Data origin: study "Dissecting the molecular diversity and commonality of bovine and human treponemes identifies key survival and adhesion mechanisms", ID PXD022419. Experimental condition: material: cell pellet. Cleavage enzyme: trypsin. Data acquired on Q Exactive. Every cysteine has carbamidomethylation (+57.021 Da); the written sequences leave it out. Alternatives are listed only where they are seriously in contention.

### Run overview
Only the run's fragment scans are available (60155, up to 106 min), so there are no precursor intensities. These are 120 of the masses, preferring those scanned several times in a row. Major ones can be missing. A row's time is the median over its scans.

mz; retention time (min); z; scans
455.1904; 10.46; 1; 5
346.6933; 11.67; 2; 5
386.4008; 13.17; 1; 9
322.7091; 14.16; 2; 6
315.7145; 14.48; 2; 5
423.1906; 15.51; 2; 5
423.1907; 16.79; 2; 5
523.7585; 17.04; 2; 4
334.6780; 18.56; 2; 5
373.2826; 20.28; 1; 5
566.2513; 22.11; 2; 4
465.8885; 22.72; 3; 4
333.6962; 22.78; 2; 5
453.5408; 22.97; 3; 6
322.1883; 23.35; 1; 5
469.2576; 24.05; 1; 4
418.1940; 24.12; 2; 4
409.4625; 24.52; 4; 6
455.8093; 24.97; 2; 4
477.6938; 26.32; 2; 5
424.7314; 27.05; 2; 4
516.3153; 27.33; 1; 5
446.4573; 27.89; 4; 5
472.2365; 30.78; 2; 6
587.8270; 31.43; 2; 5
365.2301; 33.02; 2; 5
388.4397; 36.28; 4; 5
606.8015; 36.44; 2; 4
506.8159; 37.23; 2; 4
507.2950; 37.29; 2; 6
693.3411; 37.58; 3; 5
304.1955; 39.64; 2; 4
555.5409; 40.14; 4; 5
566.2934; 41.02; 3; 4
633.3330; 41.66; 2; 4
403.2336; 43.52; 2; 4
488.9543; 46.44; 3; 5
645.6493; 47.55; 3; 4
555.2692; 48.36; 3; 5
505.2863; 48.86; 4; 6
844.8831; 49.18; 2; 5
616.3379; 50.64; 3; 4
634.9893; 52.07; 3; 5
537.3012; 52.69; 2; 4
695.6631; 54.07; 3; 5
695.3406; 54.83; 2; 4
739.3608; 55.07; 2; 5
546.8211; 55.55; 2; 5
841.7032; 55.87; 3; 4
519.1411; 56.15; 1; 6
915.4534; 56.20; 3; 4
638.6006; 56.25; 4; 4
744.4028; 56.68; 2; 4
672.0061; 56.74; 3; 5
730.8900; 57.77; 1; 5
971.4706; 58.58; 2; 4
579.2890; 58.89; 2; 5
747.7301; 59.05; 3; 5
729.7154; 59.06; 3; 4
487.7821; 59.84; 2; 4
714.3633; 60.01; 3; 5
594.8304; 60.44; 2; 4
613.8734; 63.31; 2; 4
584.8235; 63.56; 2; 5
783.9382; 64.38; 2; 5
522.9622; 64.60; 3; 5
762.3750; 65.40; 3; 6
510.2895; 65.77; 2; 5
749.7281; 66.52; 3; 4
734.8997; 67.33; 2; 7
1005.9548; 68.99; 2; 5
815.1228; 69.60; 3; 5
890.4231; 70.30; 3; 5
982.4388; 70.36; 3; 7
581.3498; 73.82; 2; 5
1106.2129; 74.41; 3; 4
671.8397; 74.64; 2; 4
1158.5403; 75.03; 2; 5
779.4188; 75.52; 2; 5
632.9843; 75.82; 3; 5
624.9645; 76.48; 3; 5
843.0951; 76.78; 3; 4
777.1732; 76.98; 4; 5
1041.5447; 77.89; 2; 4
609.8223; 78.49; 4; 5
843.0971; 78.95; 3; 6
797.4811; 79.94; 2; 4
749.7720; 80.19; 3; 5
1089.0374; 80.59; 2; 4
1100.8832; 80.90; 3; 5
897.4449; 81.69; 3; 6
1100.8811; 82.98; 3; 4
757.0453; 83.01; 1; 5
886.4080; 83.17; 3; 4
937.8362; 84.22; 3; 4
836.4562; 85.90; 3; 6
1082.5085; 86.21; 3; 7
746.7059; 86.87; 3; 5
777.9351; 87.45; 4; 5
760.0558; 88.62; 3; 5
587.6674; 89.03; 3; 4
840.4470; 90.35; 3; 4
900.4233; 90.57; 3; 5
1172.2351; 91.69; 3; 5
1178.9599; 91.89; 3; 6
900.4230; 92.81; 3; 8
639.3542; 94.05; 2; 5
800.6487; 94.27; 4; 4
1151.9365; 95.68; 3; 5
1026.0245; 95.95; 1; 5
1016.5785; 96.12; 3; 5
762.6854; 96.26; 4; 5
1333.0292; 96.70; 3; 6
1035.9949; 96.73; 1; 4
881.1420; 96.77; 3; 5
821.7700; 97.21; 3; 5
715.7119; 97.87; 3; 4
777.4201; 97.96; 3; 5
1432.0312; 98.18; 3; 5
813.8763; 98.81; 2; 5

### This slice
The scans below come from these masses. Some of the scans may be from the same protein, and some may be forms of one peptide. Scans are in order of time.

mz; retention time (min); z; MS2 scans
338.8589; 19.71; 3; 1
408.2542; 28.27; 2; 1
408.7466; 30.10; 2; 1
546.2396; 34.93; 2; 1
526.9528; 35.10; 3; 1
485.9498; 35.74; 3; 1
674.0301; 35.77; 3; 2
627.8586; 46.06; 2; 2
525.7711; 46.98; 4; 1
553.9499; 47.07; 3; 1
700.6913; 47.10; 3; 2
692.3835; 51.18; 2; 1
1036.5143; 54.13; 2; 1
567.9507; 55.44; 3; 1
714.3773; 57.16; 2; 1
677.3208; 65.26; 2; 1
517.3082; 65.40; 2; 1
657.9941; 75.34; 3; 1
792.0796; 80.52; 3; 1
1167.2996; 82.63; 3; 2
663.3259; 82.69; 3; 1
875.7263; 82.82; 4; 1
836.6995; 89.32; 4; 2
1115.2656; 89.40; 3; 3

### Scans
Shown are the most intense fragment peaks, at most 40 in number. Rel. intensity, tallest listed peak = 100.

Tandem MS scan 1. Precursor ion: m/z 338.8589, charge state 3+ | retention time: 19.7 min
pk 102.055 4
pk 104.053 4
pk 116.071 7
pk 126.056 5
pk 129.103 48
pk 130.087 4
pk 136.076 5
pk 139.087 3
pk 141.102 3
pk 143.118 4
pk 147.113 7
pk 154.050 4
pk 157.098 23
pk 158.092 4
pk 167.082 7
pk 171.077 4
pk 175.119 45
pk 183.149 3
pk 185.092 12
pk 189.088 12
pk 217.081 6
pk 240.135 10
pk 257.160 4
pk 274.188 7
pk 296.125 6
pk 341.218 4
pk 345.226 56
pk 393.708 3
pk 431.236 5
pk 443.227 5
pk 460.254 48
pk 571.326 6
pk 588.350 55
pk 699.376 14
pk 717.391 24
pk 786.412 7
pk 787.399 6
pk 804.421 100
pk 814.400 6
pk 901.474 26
Sequence: IPSEKDAVR [confident]
Source protein: Uncharacterized HTH-type transcriptional regulator YugG (yugG, A0A0B7GUB1, Treponema phagedenis)
Ion assignments: 804.421 [y7], 345.226 [y3], 588.350 [y5], 460.254 [y4], 175.119 [y1], 901.474 [y8], 717.391 [y6], 157.098 [internal PS-CO], 699.376 [y6-H2O], 189.088 [internal SE-CO], 185.092 [internal PS], 274.188 [y2], 167.082 [internal PS-H2O], 786.412 [y7-H2O], 571.326 [y5-NH3], 787.399 [y7-NH3], 217.081 [internal SE], 443.227 [y4-NH3], 158.092 [y1-NH3], 102.055 [immonium E], 257.160 [y2-NH3], 183.149 [a2], 393.708 [y7-H2O++]

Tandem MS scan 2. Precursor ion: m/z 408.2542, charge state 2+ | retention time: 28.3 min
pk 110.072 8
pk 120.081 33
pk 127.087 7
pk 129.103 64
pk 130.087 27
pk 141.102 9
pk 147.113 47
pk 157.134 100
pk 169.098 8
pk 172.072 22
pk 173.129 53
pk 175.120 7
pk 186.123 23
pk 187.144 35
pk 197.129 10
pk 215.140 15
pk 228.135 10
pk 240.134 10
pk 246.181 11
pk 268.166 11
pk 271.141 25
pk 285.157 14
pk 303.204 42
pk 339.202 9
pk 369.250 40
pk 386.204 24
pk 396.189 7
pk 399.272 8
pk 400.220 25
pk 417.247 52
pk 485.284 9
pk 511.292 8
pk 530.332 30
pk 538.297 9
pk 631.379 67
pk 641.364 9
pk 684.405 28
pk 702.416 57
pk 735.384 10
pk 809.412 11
Sequence: LATLNGVK [confident]
Source protein: Uncharacterized HTH-type transcriptional regulator YugG (yugG, A0A0B7GUB1, Treponema phagedenis)
Ion assignments: 157.134 [a2], 631.379 [y6], 129.103 [y1-H2O], 702.416 [y7], 417.247 [y4], 147.113 [y1], 303.204 [y3], 187.144 [internal TL-CO], 530.332 [y5], 684.405 [y7-H2O], 130.087 [y1-NH3], 271.141 [internal NGV], 400.220 [y4-NH3], 386.204 [internal TLNG], 172.072 [internal NG], 215.140 [internal TL], 285.157 [internal LNG], 268.166 [b3-H2O], 246.181 [y2], 197.129 [internal TL-H2O], 228.135 [internal LN]

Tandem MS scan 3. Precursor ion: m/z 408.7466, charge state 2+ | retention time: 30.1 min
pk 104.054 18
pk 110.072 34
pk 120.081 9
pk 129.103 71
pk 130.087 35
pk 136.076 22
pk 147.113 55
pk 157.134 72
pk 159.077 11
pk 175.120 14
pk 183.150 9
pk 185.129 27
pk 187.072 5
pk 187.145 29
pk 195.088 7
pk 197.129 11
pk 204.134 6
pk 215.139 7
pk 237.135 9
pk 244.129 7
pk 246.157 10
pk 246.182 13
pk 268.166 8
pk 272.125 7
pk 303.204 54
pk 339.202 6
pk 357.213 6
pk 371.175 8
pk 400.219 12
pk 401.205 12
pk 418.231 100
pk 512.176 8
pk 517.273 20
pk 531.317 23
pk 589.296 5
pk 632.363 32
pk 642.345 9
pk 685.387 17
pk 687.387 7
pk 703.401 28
Compared with scan 2, this peptide measures about 0.98 Da heavier. Recurring here: that scan's y1, y2 and y3. Moved by the same mass: that scan's y4 to 418.231, y5 to 531.317, y6 to 632.363, y7 to 703.401.
Sequence: LATLN[+0.9840]GVK [confident]
Source protein: Uncharacterized HTH-type transcriptional regulator YugG (yugG, A0A0B7GUB1, Treponema phagedenis)
Ion assignments: 418.231 [y4], 157.134 [a2], 129.103 [y1-H2O], 147.113 [y1], 303.204 [y3], 130.087 [y1-NH3], 632.363 [y6], 187.145 [internal TL-CO], 703.401 [y7], 185.129 [b2], 531.317 [y5], 685.387 [y7-H2O], 246.182 [y2], 401.205 [y4-NH3], 400.219 [y4-H2O], 197.129 [internal TL-H2O], 268.166 [b3-H2O], 272.125 [internal N[+0.9840]GV], 215.139 [internal TL]

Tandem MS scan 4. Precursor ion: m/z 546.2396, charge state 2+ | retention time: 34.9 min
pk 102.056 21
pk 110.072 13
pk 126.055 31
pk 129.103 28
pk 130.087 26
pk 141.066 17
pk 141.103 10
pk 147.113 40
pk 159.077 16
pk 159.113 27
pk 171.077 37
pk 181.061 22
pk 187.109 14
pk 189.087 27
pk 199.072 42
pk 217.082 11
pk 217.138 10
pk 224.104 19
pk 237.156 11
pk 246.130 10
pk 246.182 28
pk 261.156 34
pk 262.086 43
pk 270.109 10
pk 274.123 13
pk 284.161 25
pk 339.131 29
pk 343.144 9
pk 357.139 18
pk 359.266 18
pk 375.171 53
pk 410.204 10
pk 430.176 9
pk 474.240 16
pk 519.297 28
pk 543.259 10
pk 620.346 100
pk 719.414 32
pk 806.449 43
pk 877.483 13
Sequence: none found

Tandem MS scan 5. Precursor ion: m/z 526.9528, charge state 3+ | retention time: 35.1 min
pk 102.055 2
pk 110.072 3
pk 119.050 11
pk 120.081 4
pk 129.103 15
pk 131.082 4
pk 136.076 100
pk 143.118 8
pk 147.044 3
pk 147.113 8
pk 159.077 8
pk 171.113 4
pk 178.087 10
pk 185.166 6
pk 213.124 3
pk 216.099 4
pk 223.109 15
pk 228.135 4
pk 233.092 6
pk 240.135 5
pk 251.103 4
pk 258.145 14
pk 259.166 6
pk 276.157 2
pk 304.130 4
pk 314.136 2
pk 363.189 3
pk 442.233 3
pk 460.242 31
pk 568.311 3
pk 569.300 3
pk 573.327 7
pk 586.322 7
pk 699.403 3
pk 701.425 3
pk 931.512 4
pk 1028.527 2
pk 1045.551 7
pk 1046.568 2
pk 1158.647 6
Sequence: YSAVINTEKIPSEK [confident]
Source protein: Uncharacterized HTH-type transcriptional regulator YugG (yugG, A0A0B7GUB1, Treponema phagedenis)
Ion assignments: 136.076 [immonium Y], 460.242 [y4], 129.103 [y1-H2O], 223.109 [a2], 258.145 [y2-H2O], 147.113 [y1], 143.118 [internal AV-CO], 159.077 [internal SA], 1045.551 [y9], 573.327 [y5], 1158.647 [y10], 233.092 [b2-H2O], 216.099 [internal NT], 171.113 [internal AV], 931.512 [y8], 251.103 [b2], 131.082 [internal SA-CO], 228.135 [internal IN], 304.130 [b3-H2O], 442.233 [y4-H2O], 701.425 [y6], 363.189 [y3], 276.157 [y2], 314.136 [internal PSE], 1028.527 [y9-NH3], 102.055 [immonium E]

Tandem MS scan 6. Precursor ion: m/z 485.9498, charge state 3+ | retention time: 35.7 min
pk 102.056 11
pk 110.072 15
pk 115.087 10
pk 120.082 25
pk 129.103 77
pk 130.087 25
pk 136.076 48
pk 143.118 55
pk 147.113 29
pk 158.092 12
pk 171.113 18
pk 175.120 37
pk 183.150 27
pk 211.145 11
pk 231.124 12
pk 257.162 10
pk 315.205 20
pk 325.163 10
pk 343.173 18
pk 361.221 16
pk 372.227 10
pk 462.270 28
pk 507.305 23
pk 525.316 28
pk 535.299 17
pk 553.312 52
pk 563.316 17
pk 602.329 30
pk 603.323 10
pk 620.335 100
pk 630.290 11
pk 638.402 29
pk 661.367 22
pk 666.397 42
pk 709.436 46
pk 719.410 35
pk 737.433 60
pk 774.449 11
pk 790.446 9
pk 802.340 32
Sequence: EGRPIIAVGTTSVR [confident]
Source protein: S-adenosylmethionine:tRNA ribosyltransferase-isomerase (queA, A0A0B7GQ30, Treponema phagedenis)
Ion assignments: 620.335 [y6], 737.433 [b7], 143.118 [internal AV-CO], 553.312 [b5], 709.436 [a7], 666.397 [b6], 175.120 [y1], 719.410 [y7], 602.329 [y6-H2O], 638.402 [a6], 462.270 [y4], 525.316 [a5], 183.150 [internal PI-CO], 343.173 [b3], 171.113 [internal AV], 535.299 [b5-H2O], 563.316 [y5], 361.221 [y3], 158.092 [y1-NH3], 102.056 [a1], 211.145 [internal PI], 325.163 [b3-H2O], 257.162 [y2-NH3], 790.446 [y8]

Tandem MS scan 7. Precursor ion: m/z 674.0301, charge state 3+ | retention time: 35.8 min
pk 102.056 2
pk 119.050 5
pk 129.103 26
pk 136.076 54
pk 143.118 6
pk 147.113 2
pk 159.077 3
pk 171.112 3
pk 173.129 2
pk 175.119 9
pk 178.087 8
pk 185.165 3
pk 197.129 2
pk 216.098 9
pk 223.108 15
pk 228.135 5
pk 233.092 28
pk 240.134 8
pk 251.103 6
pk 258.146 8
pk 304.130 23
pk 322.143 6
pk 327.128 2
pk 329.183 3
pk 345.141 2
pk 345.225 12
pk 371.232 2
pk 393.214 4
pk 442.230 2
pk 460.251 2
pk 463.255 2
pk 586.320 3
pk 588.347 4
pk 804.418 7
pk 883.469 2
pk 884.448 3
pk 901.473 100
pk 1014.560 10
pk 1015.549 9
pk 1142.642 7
Relative to scan 5, this peptide measures about 441.23 Da heavier. Recurring here: scan 5's b2. Moved by the same mass: that scan's y1 to 588.347 (y5 here), y3 to 804.418 (y7 here), y4 to 901.473 (y8 here), y5 to 1014.560 (y9 here), y6 to 1142.642 (y10 here).
Sequence: YSAVINTEKIPSEKDAVR [confident]
Source protein: Uncharacterized HTH-type transcriptional regulator YugG (yugG, A0A0B7GUB1, Treponema phagedenis)
Ion assignments: 901.473 [y8], 136.076 [immonium Y], 233.092 [b2-H2O], 304.130 [b3-H2O], 223.108 [a2], 345.225 [y3], 1014.560 [y9], 175.119 [y1], 216.098 [internal NT], 258.146 [internal EK], 240.134 [internal EK-H2O], 1142.642 [y10], 804.418 [y7], 251.103 [b2], 322.143 [b3], 143.118 [internal AV-CO], 228.135 [internal IN], 588.347 [y5], 159.077 [internal SA], 329.183 [internal INT], 171.112 [internal AV], 884.448 [y8-NH3], 460.251 [y4], 883.469 [y8-H2O], 102.056 [immonium E], 371.232 [internal EKI], 442.230 [y8-H2O++], 327.128 [internal NTE-H2O], 345.141 [internal NTE]

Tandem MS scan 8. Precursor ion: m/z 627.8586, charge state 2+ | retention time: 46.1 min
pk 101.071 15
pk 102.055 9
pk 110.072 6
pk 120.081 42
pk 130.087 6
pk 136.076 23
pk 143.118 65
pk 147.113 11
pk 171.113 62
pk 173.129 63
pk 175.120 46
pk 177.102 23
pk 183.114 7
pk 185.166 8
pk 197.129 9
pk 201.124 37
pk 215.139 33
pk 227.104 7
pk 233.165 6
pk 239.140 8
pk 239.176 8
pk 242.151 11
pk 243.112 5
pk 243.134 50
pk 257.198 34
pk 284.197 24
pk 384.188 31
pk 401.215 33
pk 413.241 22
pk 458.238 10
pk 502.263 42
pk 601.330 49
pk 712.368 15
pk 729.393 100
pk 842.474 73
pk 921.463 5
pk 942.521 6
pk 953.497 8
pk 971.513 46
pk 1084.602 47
Sequence: AVIEIQVTPER [confident]
Source protein: Uncharacterized HTH-type transcriptional regulator YugG (yugG, A0A0B7GUB1, Treponema phagedenis)
Ion assignments: 729.393 [y6], 842.474 [y7], 143.118 [a2], 173.129 [internal VT-CO], 171.113 [b2], 243.134 [internal IE], 601.330 [y5], 1084.602 [y9], 971.513 [y8], 175.120 [y1], 502.263 [y4], 201.124 [internal VT], 215.139 [internal IE-CO], 401.215 [y3], 384.188 [y3-NH3], 284.197 [b3], 413.241 [b4], 101.071 [immonium Q], 712.368 [y6-NH3], 242.151 [internal IQ], 102.055 [immonium E], 953.497 [y8-H2O], 183.114 [internal VT-H2O], 227.104 [internal PE]

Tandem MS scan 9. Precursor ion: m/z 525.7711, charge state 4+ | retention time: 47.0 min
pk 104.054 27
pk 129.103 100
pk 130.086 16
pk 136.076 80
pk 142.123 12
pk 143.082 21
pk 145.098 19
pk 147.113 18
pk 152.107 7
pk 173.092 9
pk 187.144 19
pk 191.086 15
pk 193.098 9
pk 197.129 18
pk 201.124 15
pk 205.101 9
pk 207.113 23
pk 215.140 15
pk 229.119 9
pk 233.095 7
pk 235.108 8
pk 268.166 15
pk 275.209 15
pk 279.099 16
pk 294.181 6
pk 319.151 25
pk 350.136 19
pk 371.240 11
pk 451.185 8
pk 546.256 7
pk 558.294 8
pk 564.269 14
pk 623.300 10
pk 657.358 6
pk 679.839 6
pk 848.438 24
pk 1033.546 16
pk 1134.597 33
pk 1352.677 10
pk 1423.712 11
Sequence: LTAYDIASMTGKTEDEVKK [confident]
Source protein: Uncharacterized HTH-type transcriptional regulator YugG (yugG, A0A0B7GUB1, Treponema phagedenis)
Ion assignments: 129.103 [y1-H2O], 136.076 [immonium Y], 1134.597 [y10], 104.054 [immonium M], 848.438 [y7], 207.113 [internal AY-CO], 350.136 [internal AYD], 145.098 [internal TA-CO], 187.144 [a2], 147.113 [y1], 197.129 [b2-H2O], 1033.546 [y9], 279.099 [internal YD], 130.086 [y1-NH3], 275.209 [y2], 268.166 [b3-H2O], 201.124 [internal DI-CO], 215.140 [b2], 564.269 [b5], 1423.712 [y13], 1352.677 [y12], 205.101 [internal MT-CO], 173.092 [internal TA], 229.119 [internal DI], 235.108 [internal AY], 451.185 [internal TAYD], 546.256 [b5-H2O], 233.095 [internal MT]

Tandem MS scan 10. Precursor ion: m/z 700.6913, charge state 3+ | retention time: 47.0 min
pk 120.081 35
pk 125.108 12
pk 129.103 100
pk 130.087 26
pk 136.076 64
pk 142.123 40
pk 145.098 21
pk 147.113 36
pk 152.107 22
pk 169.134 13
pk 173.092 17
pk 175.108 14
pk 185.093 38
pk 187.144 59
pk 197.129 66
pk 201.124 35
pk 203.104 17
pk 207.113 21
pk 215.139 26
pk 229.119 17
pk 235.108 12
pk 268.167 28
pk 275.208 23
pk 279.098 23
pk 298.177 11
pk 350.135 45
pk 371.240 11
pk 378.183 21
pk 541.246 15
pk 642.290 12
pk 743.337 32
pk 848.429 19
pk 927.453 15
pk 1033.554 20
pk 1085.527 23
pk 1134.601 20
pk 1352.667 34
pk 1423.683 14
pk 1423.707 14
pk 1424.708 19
Same neutral mass as scan 9, at another charge and at about the same time. Recurring here: that scan's b2, y1, y2, y7, y9, y10, y12 and y13.
Sequence: LTAYDIASMTGKTEDEVKK [probable]
Source protein: Uncharacterized HTH-type transcriptional regulator YugG (yugG, A0A0B7GUB1, Treponema phagedenis)
Ion assignments: 129.103 [y1-H2O], 197.129 [b2-H2O], 136.076 [immonium Y], 187.144 [a2], 350.135 [internal AYD], 147.113 [y1], 1352.667 [y12], 268.167 [b3-H2O], 130.087 [y1-NH3], 215.139 [b2], 275.208 [y2], 1134.601 [y10], 1033.554 [y9], 848.429 [y7], 1424.708 [y13 M+1], 1423.707 [y13]
Further peaks fit a co-eluting peptide: TTLSAAITTYCAK (2+), giving 203.104 [b2], 378.183 [y3], 541.246 [y4], 642.290 [y5], 743.337 [y6], 1085.527 [y10]

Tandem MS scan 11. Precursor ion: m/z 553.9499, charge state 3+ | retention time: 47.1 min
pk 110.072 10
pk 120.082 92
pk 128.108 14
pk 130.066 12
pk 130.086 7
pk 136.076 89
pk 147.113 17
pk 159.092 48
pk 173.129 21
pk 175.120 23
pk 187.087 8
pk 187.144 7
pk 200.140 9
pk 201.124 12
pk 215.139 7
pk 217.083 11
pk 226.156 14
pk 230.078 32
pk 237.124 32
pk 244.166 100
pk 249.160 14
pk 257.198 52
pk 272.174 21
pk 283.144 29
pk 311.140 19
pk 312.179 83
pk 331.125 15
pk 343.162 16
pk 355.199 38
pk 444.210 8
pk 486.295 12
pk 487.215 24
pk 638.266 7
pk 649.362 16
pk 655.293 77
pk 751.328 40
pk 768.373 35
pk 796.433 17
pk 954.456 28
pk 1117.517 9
Sequence: TYKENDIFYIEPK [confident]
Source protein: Uncharacterized HTH-type transcriptional regulator YugG (yugG, A0A0B7GUB1, Treponema phagedenis)
Ion assignments: 244.166 [y2], 120.082 [immonium F], 136.076 [immonium Y], 751.328 [b6], 355.199 [y3-H2O], 237.124 [a2], 230.078 [internal ND], 283.144 [internal FY-CO], 487.215 [internal KEND], 311.140 [internal FY], 147.113 [y1], 796.433 [y6], 649.362 [y5], 343.162 [internal NDI], 226.156 [y2-H2O], 486.295 [y4], 130.086 [y1-NH3]
Further peaks fit a co-eluting peptide: VTDNLYWIGGNDHR (3+), giving 175.120 [y1], 201.124 [b2], 312.179 [y2], 655.293 [y6], 768.373 [y7], 954.456 [y8], 1117.517 [y9]

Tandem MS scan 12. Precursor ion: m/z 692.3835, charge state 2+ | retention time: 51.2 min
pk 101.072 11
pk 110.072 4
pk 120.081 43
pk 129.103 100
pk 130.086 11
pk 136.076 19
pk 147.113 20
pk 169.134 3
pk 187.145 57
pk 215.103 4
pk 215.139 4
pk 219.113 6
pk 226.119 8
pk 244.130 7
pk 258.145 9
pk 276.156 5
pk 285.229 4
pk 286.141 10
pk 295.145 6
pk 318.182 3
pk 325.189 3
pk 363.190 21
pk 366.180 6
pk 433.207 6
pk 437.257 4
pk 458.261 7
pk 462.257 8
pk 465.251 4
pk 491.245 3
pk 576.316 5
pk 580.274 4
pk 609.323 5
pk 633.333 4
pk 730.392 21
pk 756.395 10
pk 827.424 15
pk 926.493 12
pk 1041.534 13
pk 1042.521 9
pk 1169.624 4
Sequence: TLKDVAFFVSEK [confident]
Source protein: Uncharacterized HTH-type transcriptional regulator YugG (yugG, A0A0B7GUB1, Treponema phagedenis)
Ion assignments: 129.103 [y1-H2O], 187.145 [a2], 120.081 [immonium F], 363.190 [y3], 147.113 [y1], 827.424 [y7], 1041.534 [y9], 926.493 [y8], 130.086 [y1-NH3], 286.141 [internal DVA], 756.395 [y6], 258.145 [y2-H2O], 462.257 [y4], 244.130 [internal KD], 458.261 [b4], 433.207 [internal DVAF], 295.145 [internal FF], 219.113 [internal AF], 366.180 [internal AFF], 609.323 [y5], 576.316 [y10-H2O++], 276.156 [y2], 215.139 [b2], 215.103 [internal DV], 1169.624 [y10], 465.251 [internal VAFF], 318.182 [internal VAF]

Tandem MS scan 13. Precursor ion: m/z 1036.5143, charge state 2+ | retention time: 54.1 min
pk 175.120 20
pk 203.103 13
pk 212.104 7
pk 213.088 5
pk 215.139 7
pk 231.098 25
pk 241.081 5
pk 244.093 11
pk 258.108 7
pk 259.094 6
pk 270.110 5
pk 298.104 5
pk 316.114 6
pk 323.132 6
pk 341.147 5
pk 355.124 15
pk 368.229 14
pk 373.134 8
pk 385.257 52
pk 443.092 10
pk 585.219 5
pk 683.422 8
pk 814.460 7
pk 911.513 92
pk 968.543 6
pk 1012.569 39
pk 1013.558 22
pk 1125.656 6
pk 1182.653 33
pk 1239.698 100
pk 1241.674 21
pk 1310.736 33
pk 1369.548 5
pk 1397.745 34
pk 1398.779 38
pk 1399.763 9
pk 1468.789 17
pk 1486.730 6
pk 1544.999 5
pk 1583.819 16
Sequence: unassigned
Part of the spectrum fits: TEEGADASAGGITPMGQIPIR (2+), giving 175.120 [y1], 231.098 [b2], 385.257 [y3], 683.422 [y6], 814.460 [y7], 911.513 [y8], 1468.789 [y15], 1583.819 [y16]

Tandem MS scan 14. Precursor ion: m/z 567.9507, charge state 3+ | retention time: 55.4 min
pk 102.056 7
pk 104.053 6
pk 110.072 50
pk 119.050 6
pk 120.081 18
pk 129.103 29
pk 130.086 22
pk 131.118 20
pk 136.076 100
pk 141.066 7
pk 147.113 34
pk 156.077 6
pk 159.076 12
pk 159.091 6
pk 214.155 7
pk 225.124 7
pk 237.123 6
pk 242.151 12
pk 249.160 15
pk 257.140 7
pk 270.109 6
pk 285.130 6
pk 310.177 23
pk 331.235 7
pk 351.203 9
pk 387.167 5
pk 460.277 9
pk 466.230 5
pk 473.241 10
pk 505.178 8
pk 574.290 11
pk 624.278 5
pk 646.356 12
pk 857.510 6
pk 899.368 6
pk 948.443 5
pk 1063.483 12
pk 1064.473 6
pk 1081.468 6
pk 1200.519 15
Sequence: IQLFHDSGMVTYYK [confident]
Source protein: Copper resistance protein NlpE (FUT82_04505, A0AAE6IS49, Treponema phagedenis)
Ion assignments: 136.076 [immonium Y], 110.072 [immonium H], 147.113 [y1], 129.103 [y1-H2O], 310.177 [y2], 130.086 [y1-NH3], 120.081 [immonium F], 242.151 [b2], 1063.483 [y9], 574.290 [y4], 473.241 [y3], 225.124 [b2-NH3], 214.155 [a2], 104.053 [immonium M], 237.123 [y3++], 948.443 [y8]

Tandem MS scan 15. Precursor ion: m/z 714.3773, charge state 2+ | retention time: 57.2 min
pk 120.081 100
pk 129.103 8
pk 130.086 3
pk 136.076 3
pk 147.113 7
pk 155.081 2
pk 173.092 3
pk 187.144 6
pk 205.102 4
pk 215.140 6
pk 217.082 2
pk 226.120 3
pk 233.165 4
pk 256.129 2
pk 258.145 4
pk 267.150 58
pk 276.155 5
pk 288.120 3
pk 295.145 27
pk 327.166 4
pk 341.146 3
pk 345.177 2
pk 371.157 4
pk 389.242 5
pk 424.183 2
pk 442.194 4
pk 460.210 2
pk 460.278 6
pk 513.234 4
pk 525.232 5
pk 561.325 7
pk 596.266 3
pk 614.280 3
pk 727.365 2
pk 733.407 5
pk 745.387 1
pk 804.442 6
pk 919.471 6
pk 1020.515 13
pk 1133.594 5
Sequence: FFITDATATAIEK [confident]
Source protein: S-adenosylmethionine:tRNA ribosyltransferase-isomerase (queA, A0A0B7GQ30, Treponema phagedenis)
Ion assignments: 120.081 [immonium F], 267.150 [a2], 295.145 [b2], 1020.515 [y10], 129.103 [y1-H2O], 561.325 [y5], 147.113 [y1], 919.471 [y9], 215.140 [internal IT], 460.278 [y4], 804.442 [y8], 187.144 [internal IT-CO], 389.242 [y3], 733.407 [y7], 276.155 [y2], 1133.594 [y11], 258.145 [y2-H2O], 173.092 [internal AT], 288.120 [internal TDA], 130.086 [y1-NH3], 217.082 [internal TD], 345.177 [internal ATAT], 155.081 [internal AT-H2O]

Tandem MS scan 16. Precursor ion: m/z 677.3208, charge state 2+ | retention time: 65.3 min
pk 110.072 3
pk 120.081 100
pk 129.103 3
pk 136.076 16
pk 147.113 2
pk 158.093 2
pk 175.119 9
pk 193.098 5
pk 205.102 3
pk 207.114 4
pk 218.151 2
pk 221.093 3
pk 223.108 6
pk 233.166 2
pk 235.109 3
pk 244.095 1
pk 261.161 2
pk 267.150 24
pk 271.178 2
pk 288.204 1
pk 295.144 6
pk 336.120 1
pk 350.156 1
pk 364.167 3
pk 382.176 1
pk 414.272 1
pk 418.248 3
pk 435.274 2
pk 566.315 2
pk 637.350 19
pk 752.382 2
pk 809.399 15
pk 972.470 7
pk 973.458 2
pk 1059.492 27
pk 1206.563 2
Sequence: FFSYGDAMFIR [confident]
Source protein: S-adenosylmethionine:tRNA ribosyltransferase-isomerase (queA, A0A0B7GQ30, Treponema phagedenis)
Ion assignments: 120.081 [immonium F], 1059.492 [y9], 267.150 [a2], 637.350 [y5], 136.076 [immonium Y], 809.399 [y7], 175.119 [y1], 972.470 [y8], 295.144 [b2], 193.098 [internal YG-CO], 207.114 [internal FS-CO], 235.109 [internal FS], 364.167 [b3-H2O], 221.093 [internal YG], 418.248 [y3-NH3], 271.178 [y2-NH3], 435.274 [y3], 752.382 [y6], 233.166 [internal FI-CO], 566.315 [y4], 261.161 [internal FI], 1206.563 [y10], 158.093 [y1-NH3], 288.204 [y2], 244.095 [internal GDA], 350.156 [internal AMF], 336.120 [internal YGD], 382.176 [b3]

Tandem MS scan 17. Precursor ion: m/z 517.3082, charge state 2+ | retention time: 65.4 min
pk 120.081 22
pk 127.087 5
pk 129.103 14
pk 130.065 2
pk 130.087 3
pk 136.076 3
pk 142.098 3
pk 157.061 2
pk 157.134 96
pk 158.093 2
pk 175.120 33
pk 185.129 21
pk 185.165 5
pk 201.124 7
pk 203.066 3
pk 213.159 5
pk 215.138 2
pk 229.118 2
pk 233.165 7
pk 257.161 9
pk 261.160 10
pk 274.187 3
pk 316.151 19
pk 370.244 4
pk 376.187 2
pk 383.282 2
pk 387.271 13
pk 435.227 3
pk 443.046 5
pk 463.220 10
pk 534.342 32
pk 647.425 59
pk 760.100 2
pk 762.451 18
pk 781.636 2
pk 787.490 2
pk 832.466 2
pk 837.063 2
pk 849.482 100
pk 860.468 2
Sequence: ALSDLFLVR [confident]
Source protein: Uncharacterized protein (FUT82_11700, A0A0B7GUJ0, Treponema phagedenis)
Ion assignments: 849.482 [y7], 157.134 [a2], 647.425 [y5], 175.120 [y1], 534.342 [y4], 120.081 [immonium F], 185.129 [b2], 316.151 [internal LSD], 762.451 [y6], 387.271 [y3], 463.220 [internal SDLF], 261.160 [internal LF], 257.161 [y2-NH3], 201.124 [internal LS], 233.165 [internal LF-CO], 185.165 [internal LV-CO], 213.159 [internal LV], 370.244 [y3-NH3], 203.066 [internal SD], 274.187 [y2], 832.466 [y7-NH3], 158.093 [y1-NH3], 376.187 [internal DLF], 229.118 [internal DL]

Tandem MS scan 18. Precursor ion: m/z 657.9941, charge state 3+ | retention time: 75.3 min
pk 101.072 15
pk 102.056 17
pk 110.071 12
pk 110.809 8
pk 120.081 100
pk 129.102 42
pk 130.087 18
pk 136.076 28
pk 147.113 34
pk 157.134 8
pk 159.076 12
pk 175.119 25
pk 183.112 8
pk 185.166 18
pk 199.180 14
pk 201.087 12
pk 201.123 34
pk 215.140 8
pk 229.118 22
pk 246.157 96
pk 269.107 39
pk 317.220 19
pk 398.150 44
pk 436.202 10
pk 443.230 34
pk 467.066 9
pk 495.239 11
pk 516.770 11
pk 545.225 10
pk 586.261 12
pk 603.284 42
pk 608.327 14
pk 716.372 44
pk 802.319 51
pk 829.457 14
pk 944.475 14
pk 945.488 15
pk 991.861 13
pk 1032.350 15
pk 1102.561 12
Sequence: MHEFQEIIDLLQNDAR [confident]
Source protein: Uncharacterized HTH-type transcriptional regulator YugG (yugG, A0A0B7GUB1, Treponema phagedenis)
Ion assignments: 120.081 [immonium F], 246.157 [y2], 802.319 [b6], 398.150 [b3], 716.372 [y6], 603.284 [y5], 269.107 [b2], 201.123 [internal ID-CO], 175.119 [y1], 229.118 [internal ID], 102.056 [immonium E], 101.072 [immonium Q], 944.475 [y8], 829.457 [y7], 586.261 [y5-NH3], 110.071 [immonium H], 545.225 [b4]

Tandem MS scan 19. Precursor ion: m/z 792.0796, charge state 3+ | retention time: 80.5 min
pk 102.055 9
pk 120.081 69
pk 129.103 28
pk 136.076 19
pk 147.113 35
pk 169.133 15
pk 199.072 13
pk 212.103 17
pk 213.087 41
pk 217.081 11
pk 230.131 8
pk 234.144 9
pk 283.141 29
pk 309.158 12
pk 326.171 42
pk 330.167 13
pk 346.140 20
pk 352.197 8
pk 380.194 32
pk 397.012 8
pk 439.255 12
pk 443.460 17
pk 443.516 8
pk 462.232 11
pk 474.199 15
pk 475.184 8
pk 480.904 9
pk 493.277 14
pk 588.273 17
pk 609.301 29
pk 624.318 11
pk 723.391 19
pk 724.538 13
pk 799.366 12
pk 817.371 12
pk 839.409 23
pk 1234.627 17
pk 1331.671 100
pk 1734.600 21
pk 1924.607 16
Sequence: QFSELPDILPPNALMVFNNSK [probable]
Source protein: S-adenosylmethionine:tRNA ribosyltransferase-isomerase (queA, A0A0B7GQ30, Treponema phagedenis)
Ion assignments: 1331.671 [y12], 120.081 [immonium F], 326.171 [internal LPD], 213.087 [internal PD], 147.113 [y1], 380.194 [internal PPNA], 283.141 [internal PNA], 609.301 [y5], 129.103 [y1-H2O], 839.409 [y7], 346.140 [b3-NH3], 212.103 [internal PN], 588.273 [b5-NH3], 1234.627 [y11], 474.199 [b4-H2O], 493.277 [internal PPNAL], 330.167 [internal SEL], 199.072 [internal SE-H2O], 309.158 [internal PPN], 439.255 [internal LPDI], 799.366 [b7-H2O], 817.371 [b7], 624.318 [internal PPNALM], 462.232 [y4], 217.081 [internal SE], 102.055 [immonium E], 234.144 [y2], 475.184 [b4-NH3]

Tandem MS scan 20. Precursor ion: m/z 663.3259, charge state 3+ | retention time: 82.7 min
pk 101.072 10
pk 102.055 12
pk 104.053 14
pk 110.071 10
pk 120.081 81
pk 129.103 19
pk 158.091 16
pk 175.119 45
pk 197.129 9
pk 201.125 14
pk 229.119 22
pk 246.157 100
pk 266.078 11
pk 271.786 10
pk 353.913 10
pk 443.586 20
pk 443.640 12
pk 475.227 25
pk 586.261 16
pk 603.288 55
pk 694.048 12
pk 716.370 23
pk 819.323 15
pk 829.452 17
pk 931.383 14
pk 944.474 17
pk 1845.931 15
Against scan 18, the neutral mass is about 16.00 Da heavier. Recurring here: that scan's y1, y2, y5, y6, y7 and y8.
Sequence: M[+15.9949]HEFQEIIDLLQNDAR [confident]
Source protein: Uncharacterized HTH-type transcriptional regulator YugG (yugG, A0A0B7GUB1, Treponema phagedenis)
Ion assignments: 246.157 [y2], 120.081 [immonium F], 603.288 [y5], 175.119 [y1], 475.227 [y4], 716.370 [y6], 229.119 [internal ID], 944.474 [y8], 829.452 [y7], 586.261 [y5-NH3], 158.091 [y1-NH3], 201.125 [internal ID-CO], 104.053 [immonium M], 102.055 [immonium E], 101.072 [immonium Q], 110.071 [immonium H]

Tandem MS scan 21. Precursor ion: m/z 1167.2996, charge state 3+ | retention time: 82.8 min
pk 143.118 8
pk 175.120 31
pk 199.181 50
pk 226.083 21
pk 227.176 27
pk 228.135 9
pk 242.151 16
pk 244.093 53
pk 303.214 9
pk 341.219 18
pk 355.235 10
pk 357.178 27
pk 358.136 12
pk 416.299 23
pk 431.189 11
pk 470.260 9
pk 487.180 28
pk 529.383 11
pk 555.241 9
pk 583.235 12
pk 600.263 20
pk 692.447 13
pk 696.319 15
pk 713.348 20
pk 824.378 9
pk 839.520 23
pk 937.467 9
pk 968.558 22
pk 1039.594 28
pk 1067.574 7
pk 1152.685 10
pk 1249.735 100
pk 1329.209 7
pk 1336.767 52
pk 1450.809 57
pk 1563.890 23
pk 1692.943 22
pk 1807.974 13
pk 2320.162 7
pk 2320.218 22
Sequence: IINENEIQLLGIENVDELNSPLAEFYILKR [confident]
Source protein: Copper resistance protein NlpE (FUT82_04505, A0AAE6IS49, Treponema phagedenis)
Ion assignments: 1249.735 [y10], 1450.809 [y12], 244.093 [internal NE], 1336.767 [y11], 199.181 [a2], 175.120 [y1], 487.180 [internal NENE], 1039.594 [y8], 227.176 [b2], 357.178 [internal INE], 416.299 [y3], 1563.890 [y13], 839.520 [y6], 968.558 [y7], 2320.218 [y20], 226.083 [internal NE-H2O], 713.348 [b6], 341.219 [b3], 242.151 [internal IQ], 696.319 [b6-NH3], 692.447 [y5], 358.136 [internal NEN], 529.383 [y4], 355.235 [internal IQL], 1152.685 [y9], 303.214 [y2], 228.135 [internal IN], 937.467 [b8-NH3], 470.260 [b4], 1067.574 [b9], 1329.209 [y23-NH3++]

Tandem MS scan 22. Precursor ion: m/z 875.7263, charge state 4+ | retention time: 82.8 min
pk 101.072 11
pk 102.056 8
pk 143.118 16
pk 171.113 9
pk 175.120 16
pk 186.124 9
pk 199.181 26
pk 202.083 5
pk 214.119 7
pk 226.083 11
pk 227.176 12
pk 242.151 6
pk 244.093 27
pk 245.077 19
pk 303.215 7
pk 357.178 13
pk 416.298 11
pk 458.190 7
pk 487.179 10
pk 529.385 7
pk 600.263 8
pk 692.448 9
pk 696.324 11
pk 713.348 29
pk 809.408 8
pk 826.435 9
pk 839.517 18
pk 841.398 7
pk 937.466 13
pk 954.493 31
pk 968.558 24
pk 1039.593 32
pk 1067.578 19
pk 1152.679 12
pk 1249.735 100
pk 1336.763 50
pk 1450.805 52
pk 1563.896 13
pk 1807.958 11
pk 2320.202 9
The same neutral mass as scan 21, at another charge and at about the same time. Shared peaks include that scan's y7, y8, y9, y10, y11, y12, y13 and y20.
Sequence: IINENEIQLLGIENVDELNSPLAEFYILKR [confident]
Source protein: Copper resistance protein NlpE (FUT82_04505, A0AAE6IS49, Treponema phagedenis)
Ion assignments: 1249.735 [y10], 1450.805 [y12], 1336.763 [y11], 1039.593 [y8], 954.493 [b8], 713.348 [b6], 244.093 [internal NE], 199.181 [a2], 968.558 [y7], 245.077 [internal DE], 1067.578 [b9], 839.517 [y6], 143.118 [internal LG-CO], 175.120 [y1], 937.466 [b8-NH3], 357.178 [internal INE], 1563.896 [y13], 227.176 [b2], 1152.679 [y9], 226.083 [internal NE-H2O], 416.298 [y3], 1807.958 [b16], 101.072 [immonium Q], 696.324 [b6-NH3], 487.179 [internal NENE], 2320.202 [y20], 171.113 [internal LG], 692.448 [y5], 826.435 [b7], 186.124 [internal NV-CO], 102.056 [immonium E], 809.408 [b7-NH3], 529.385 [y4], 303.215 [y2], 458.190 [internal ENVD], 214.119 [internal NV], 242.151 [internal IQ], 202.083 [internal NS]

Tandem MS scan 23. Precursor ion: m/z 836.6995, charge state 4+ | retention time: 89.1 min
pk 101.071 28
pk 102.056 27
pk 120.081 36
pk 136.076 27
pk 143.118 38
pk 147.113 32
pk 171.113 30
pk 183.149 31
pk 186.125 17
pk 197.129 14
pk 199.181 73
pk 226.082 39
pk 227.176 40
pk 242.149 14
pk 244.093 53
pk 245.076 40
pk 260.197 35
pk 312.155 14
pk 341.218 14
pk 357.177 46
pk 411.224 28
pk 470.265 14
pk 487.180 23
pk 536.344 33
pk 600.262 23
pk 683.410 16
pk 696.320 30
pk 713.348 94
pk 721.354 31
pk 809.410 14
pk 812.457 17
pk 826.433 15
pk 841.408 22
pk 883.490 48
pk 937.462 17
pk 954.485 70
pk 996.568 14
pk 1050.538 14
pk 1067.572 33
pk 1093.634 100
Relative to scan 22, this peptide measures about 156.11 Da lighter. Recurring here: scan 22's b2, b6, b7, b8 and b9. Moved by the same mass: scan 22's y2 to 147.113 (y1 here), y3 to 260.197 (y2 here), y5 to 536.344 (y4 here), y6 to 683.410 (y5 here), y7 to 812.457 (y6 here).
Sequence: IINENEIQLLGIENVDELNSPLAEFYILK [confident]
Source protein: Copper resistance protein NlpE (FUT82_04505, A0AAE6IS49, Treponema phagedenis)
Ion assignments: 1093.634 [y9], 713.348 [b6], 199.181 [a2], 954.485 [b8], 244.093 [internal NE], 883.490 [y7], 357.177 [internal INE], 245.076 [internal DE], 227.176 [b2], 226.082 [internal NE-H2O], 143.118 [internal LG-CO], 120.081 [immonium F], 260.197 [y2], 536.344 [y4], 1067.572 [b9], 147.113 [y1], 721.354 [internal PLAEFY], 696.320 [b6-NH3], 171.113 [internal LG], 101.071 [immonium Q], 411.224 [internal PLAE], 136.076 [immonium Y], 102.056 [immonium E], 487.180 [internal NENE], 812.457 [y6], 937.462 [b8-NH3], 683.410 [y5], 826.433 [b7], 242.149 [internal IQ], 470.265 [b4], 1050.538 [b9-NH3], 996.568 [y8], 341.218 [b3], 809.410 [b7-NH3]

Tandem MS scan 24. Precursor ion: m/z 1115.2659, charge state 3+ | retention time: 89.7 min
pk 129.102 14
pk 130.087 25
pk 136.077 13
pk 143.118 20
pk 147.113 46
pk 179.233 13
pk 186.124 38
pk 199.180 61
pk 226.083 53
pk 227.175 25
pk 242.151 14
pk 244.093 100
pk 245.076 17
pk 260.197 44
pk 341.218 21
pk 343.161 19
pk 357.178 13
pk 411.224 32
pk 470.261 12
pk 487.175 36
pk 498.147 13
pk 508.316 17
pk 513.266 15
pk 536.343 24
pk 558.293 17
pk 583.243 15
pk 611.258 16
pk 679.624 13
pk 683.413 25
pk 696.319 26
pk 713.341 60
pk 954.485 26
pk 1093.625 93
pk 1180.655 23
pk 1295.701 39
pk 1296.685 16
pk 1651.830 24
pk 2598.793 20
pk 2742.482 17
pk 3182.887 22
Same neutral mass as scan 23, at another charge. The peaks in common include that scan's b4, b6, b8, y1, y2, y4, y5 and y9.
Sequence: IINENEIQLLGIENVDELNSPLAEFYILK [probable]
Source protein: Copper resistance protein NlpE (FUT82_04505, A0AAE6IS49, Treponema phagedenis)
Ion assignments: 244.093 [internal NE], 1093.625 [y9], 199.180 [a2], 713.341 [b6], 226.083 [internal NE-H2O], 147.113 [y1], 260.197 [y2], 487.175 [internal NENE], 411.224 [internal PLAE], 954.485 [b8], 696.319 [b6-NH3], 130.087 [y1-NH3], 683.413 [y5], 227.175 [b2], 536.343 [y4], 1651.830 [y14], 1180.655 [b10], 341.218 [b3], 343.161 [internal ENV], 558.293 [internal PLAEF], 2742.482 [y24-H2O], 245.076 [internal DE], 129.102 [y1-H2O], 242.151 [internal IQ], 357.178 [internal INE], 136.077 [immonium Y], 470.261 [b4]

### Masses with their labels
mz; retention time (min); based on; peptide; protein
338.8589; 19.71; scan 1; IPSEKDAVR; yugG
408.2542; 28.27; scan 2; LATLNGVK; yugG
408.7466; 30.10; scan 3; LATLN[+0.9840]GVK; yugG
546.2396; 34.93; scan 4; unlabelled; -
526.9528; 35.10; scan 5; YSAVINTEKIPSEK; yugG
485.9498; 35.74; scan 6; EGRPIIAVGTTSVR; queA
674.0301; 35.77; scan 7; YSAVINTEKIPSEKDAVR; yugG
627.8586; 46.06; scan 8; AVIEIQVTPER; yugG
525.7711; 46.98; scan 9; LTAYDIASMTGKTEDEVKK; yugG
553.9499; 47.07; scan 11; TYKENDIFYIEPK; yugG
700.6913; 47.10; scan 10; LTAYDIASMTGKTEDEVKK; yugG
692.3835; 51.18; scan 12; TLKDVAFFVSEK; yugG
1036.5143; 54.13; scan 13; unlabelled; -
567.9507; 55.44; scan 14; IQLFHDSGMVTYYK; Copper resistance protein NlpE (A0AAE6IS49)
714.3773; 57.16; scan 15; FFITDATATAIEK; queA
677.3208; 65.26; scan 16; FFSYGDAMFIR; queA
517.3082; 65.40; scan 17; ALSDLFLVR; Uncharacterized protein (A0A0B7GUJ0)
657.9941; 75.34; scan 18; MHEFQEIIDLLQNDAR; yugG
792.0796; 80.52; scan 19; QFSELPDILPPNALMVFNNSK; queA
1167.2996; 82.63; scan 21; IINENEIQLLGIENVDELNSPLAEFYILKR; Copper resistance protein NlpE (A0AAE6IS49)
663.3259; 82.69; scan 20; M[+15.9949]HEFQEIIDLLQNDAR; yugG
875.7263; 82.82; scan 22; IINENEIQLLGIENVDELNSPLAEFYILKR; Copper resistance protein NlpE (A0AAE6IS49)
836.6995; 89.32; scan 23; IINENEIQLLGIENVDELNSPLAEFYILK; Copper resistance protein NlpE (A0AAE6IS49)
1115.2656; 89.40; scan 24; IINENEIQLLGIENVDELNSPLAEFYILK; Copper resistance protein NlpE (A0AAE6IS49)

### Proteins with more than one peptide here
- Scans 1, 2, 3, 5, 7, 8, 9, 10, 11, 12, 18 and 20: 9 peptides of Uncharacterized HTH-type transcriptional regulator YugG (yugG, A0A0B7GUB1, Treponema phagedenis). These scans cover residues 1-35, 49-77, 114-133 and 143-155 of its 164 residues.
- Scans 6, 15, 16 and 19: 4 peptides of S-adenosylmethionine:tRNA ribosyltransferase-isomerase (queA, A0A0B7GQ30, Treponema phagedenis). These scans cover residues 42-62, 235-247, 251-264 and 338-348 of its 348 residues.
- Scans 14, 21, 22, 23 and 24: 3 peptides of Copper resistance protein NlpE (FUT82_04505, A0AAE6IS49, Treponema phagedenis). These scans cover residues 95-138 of its 141 residues.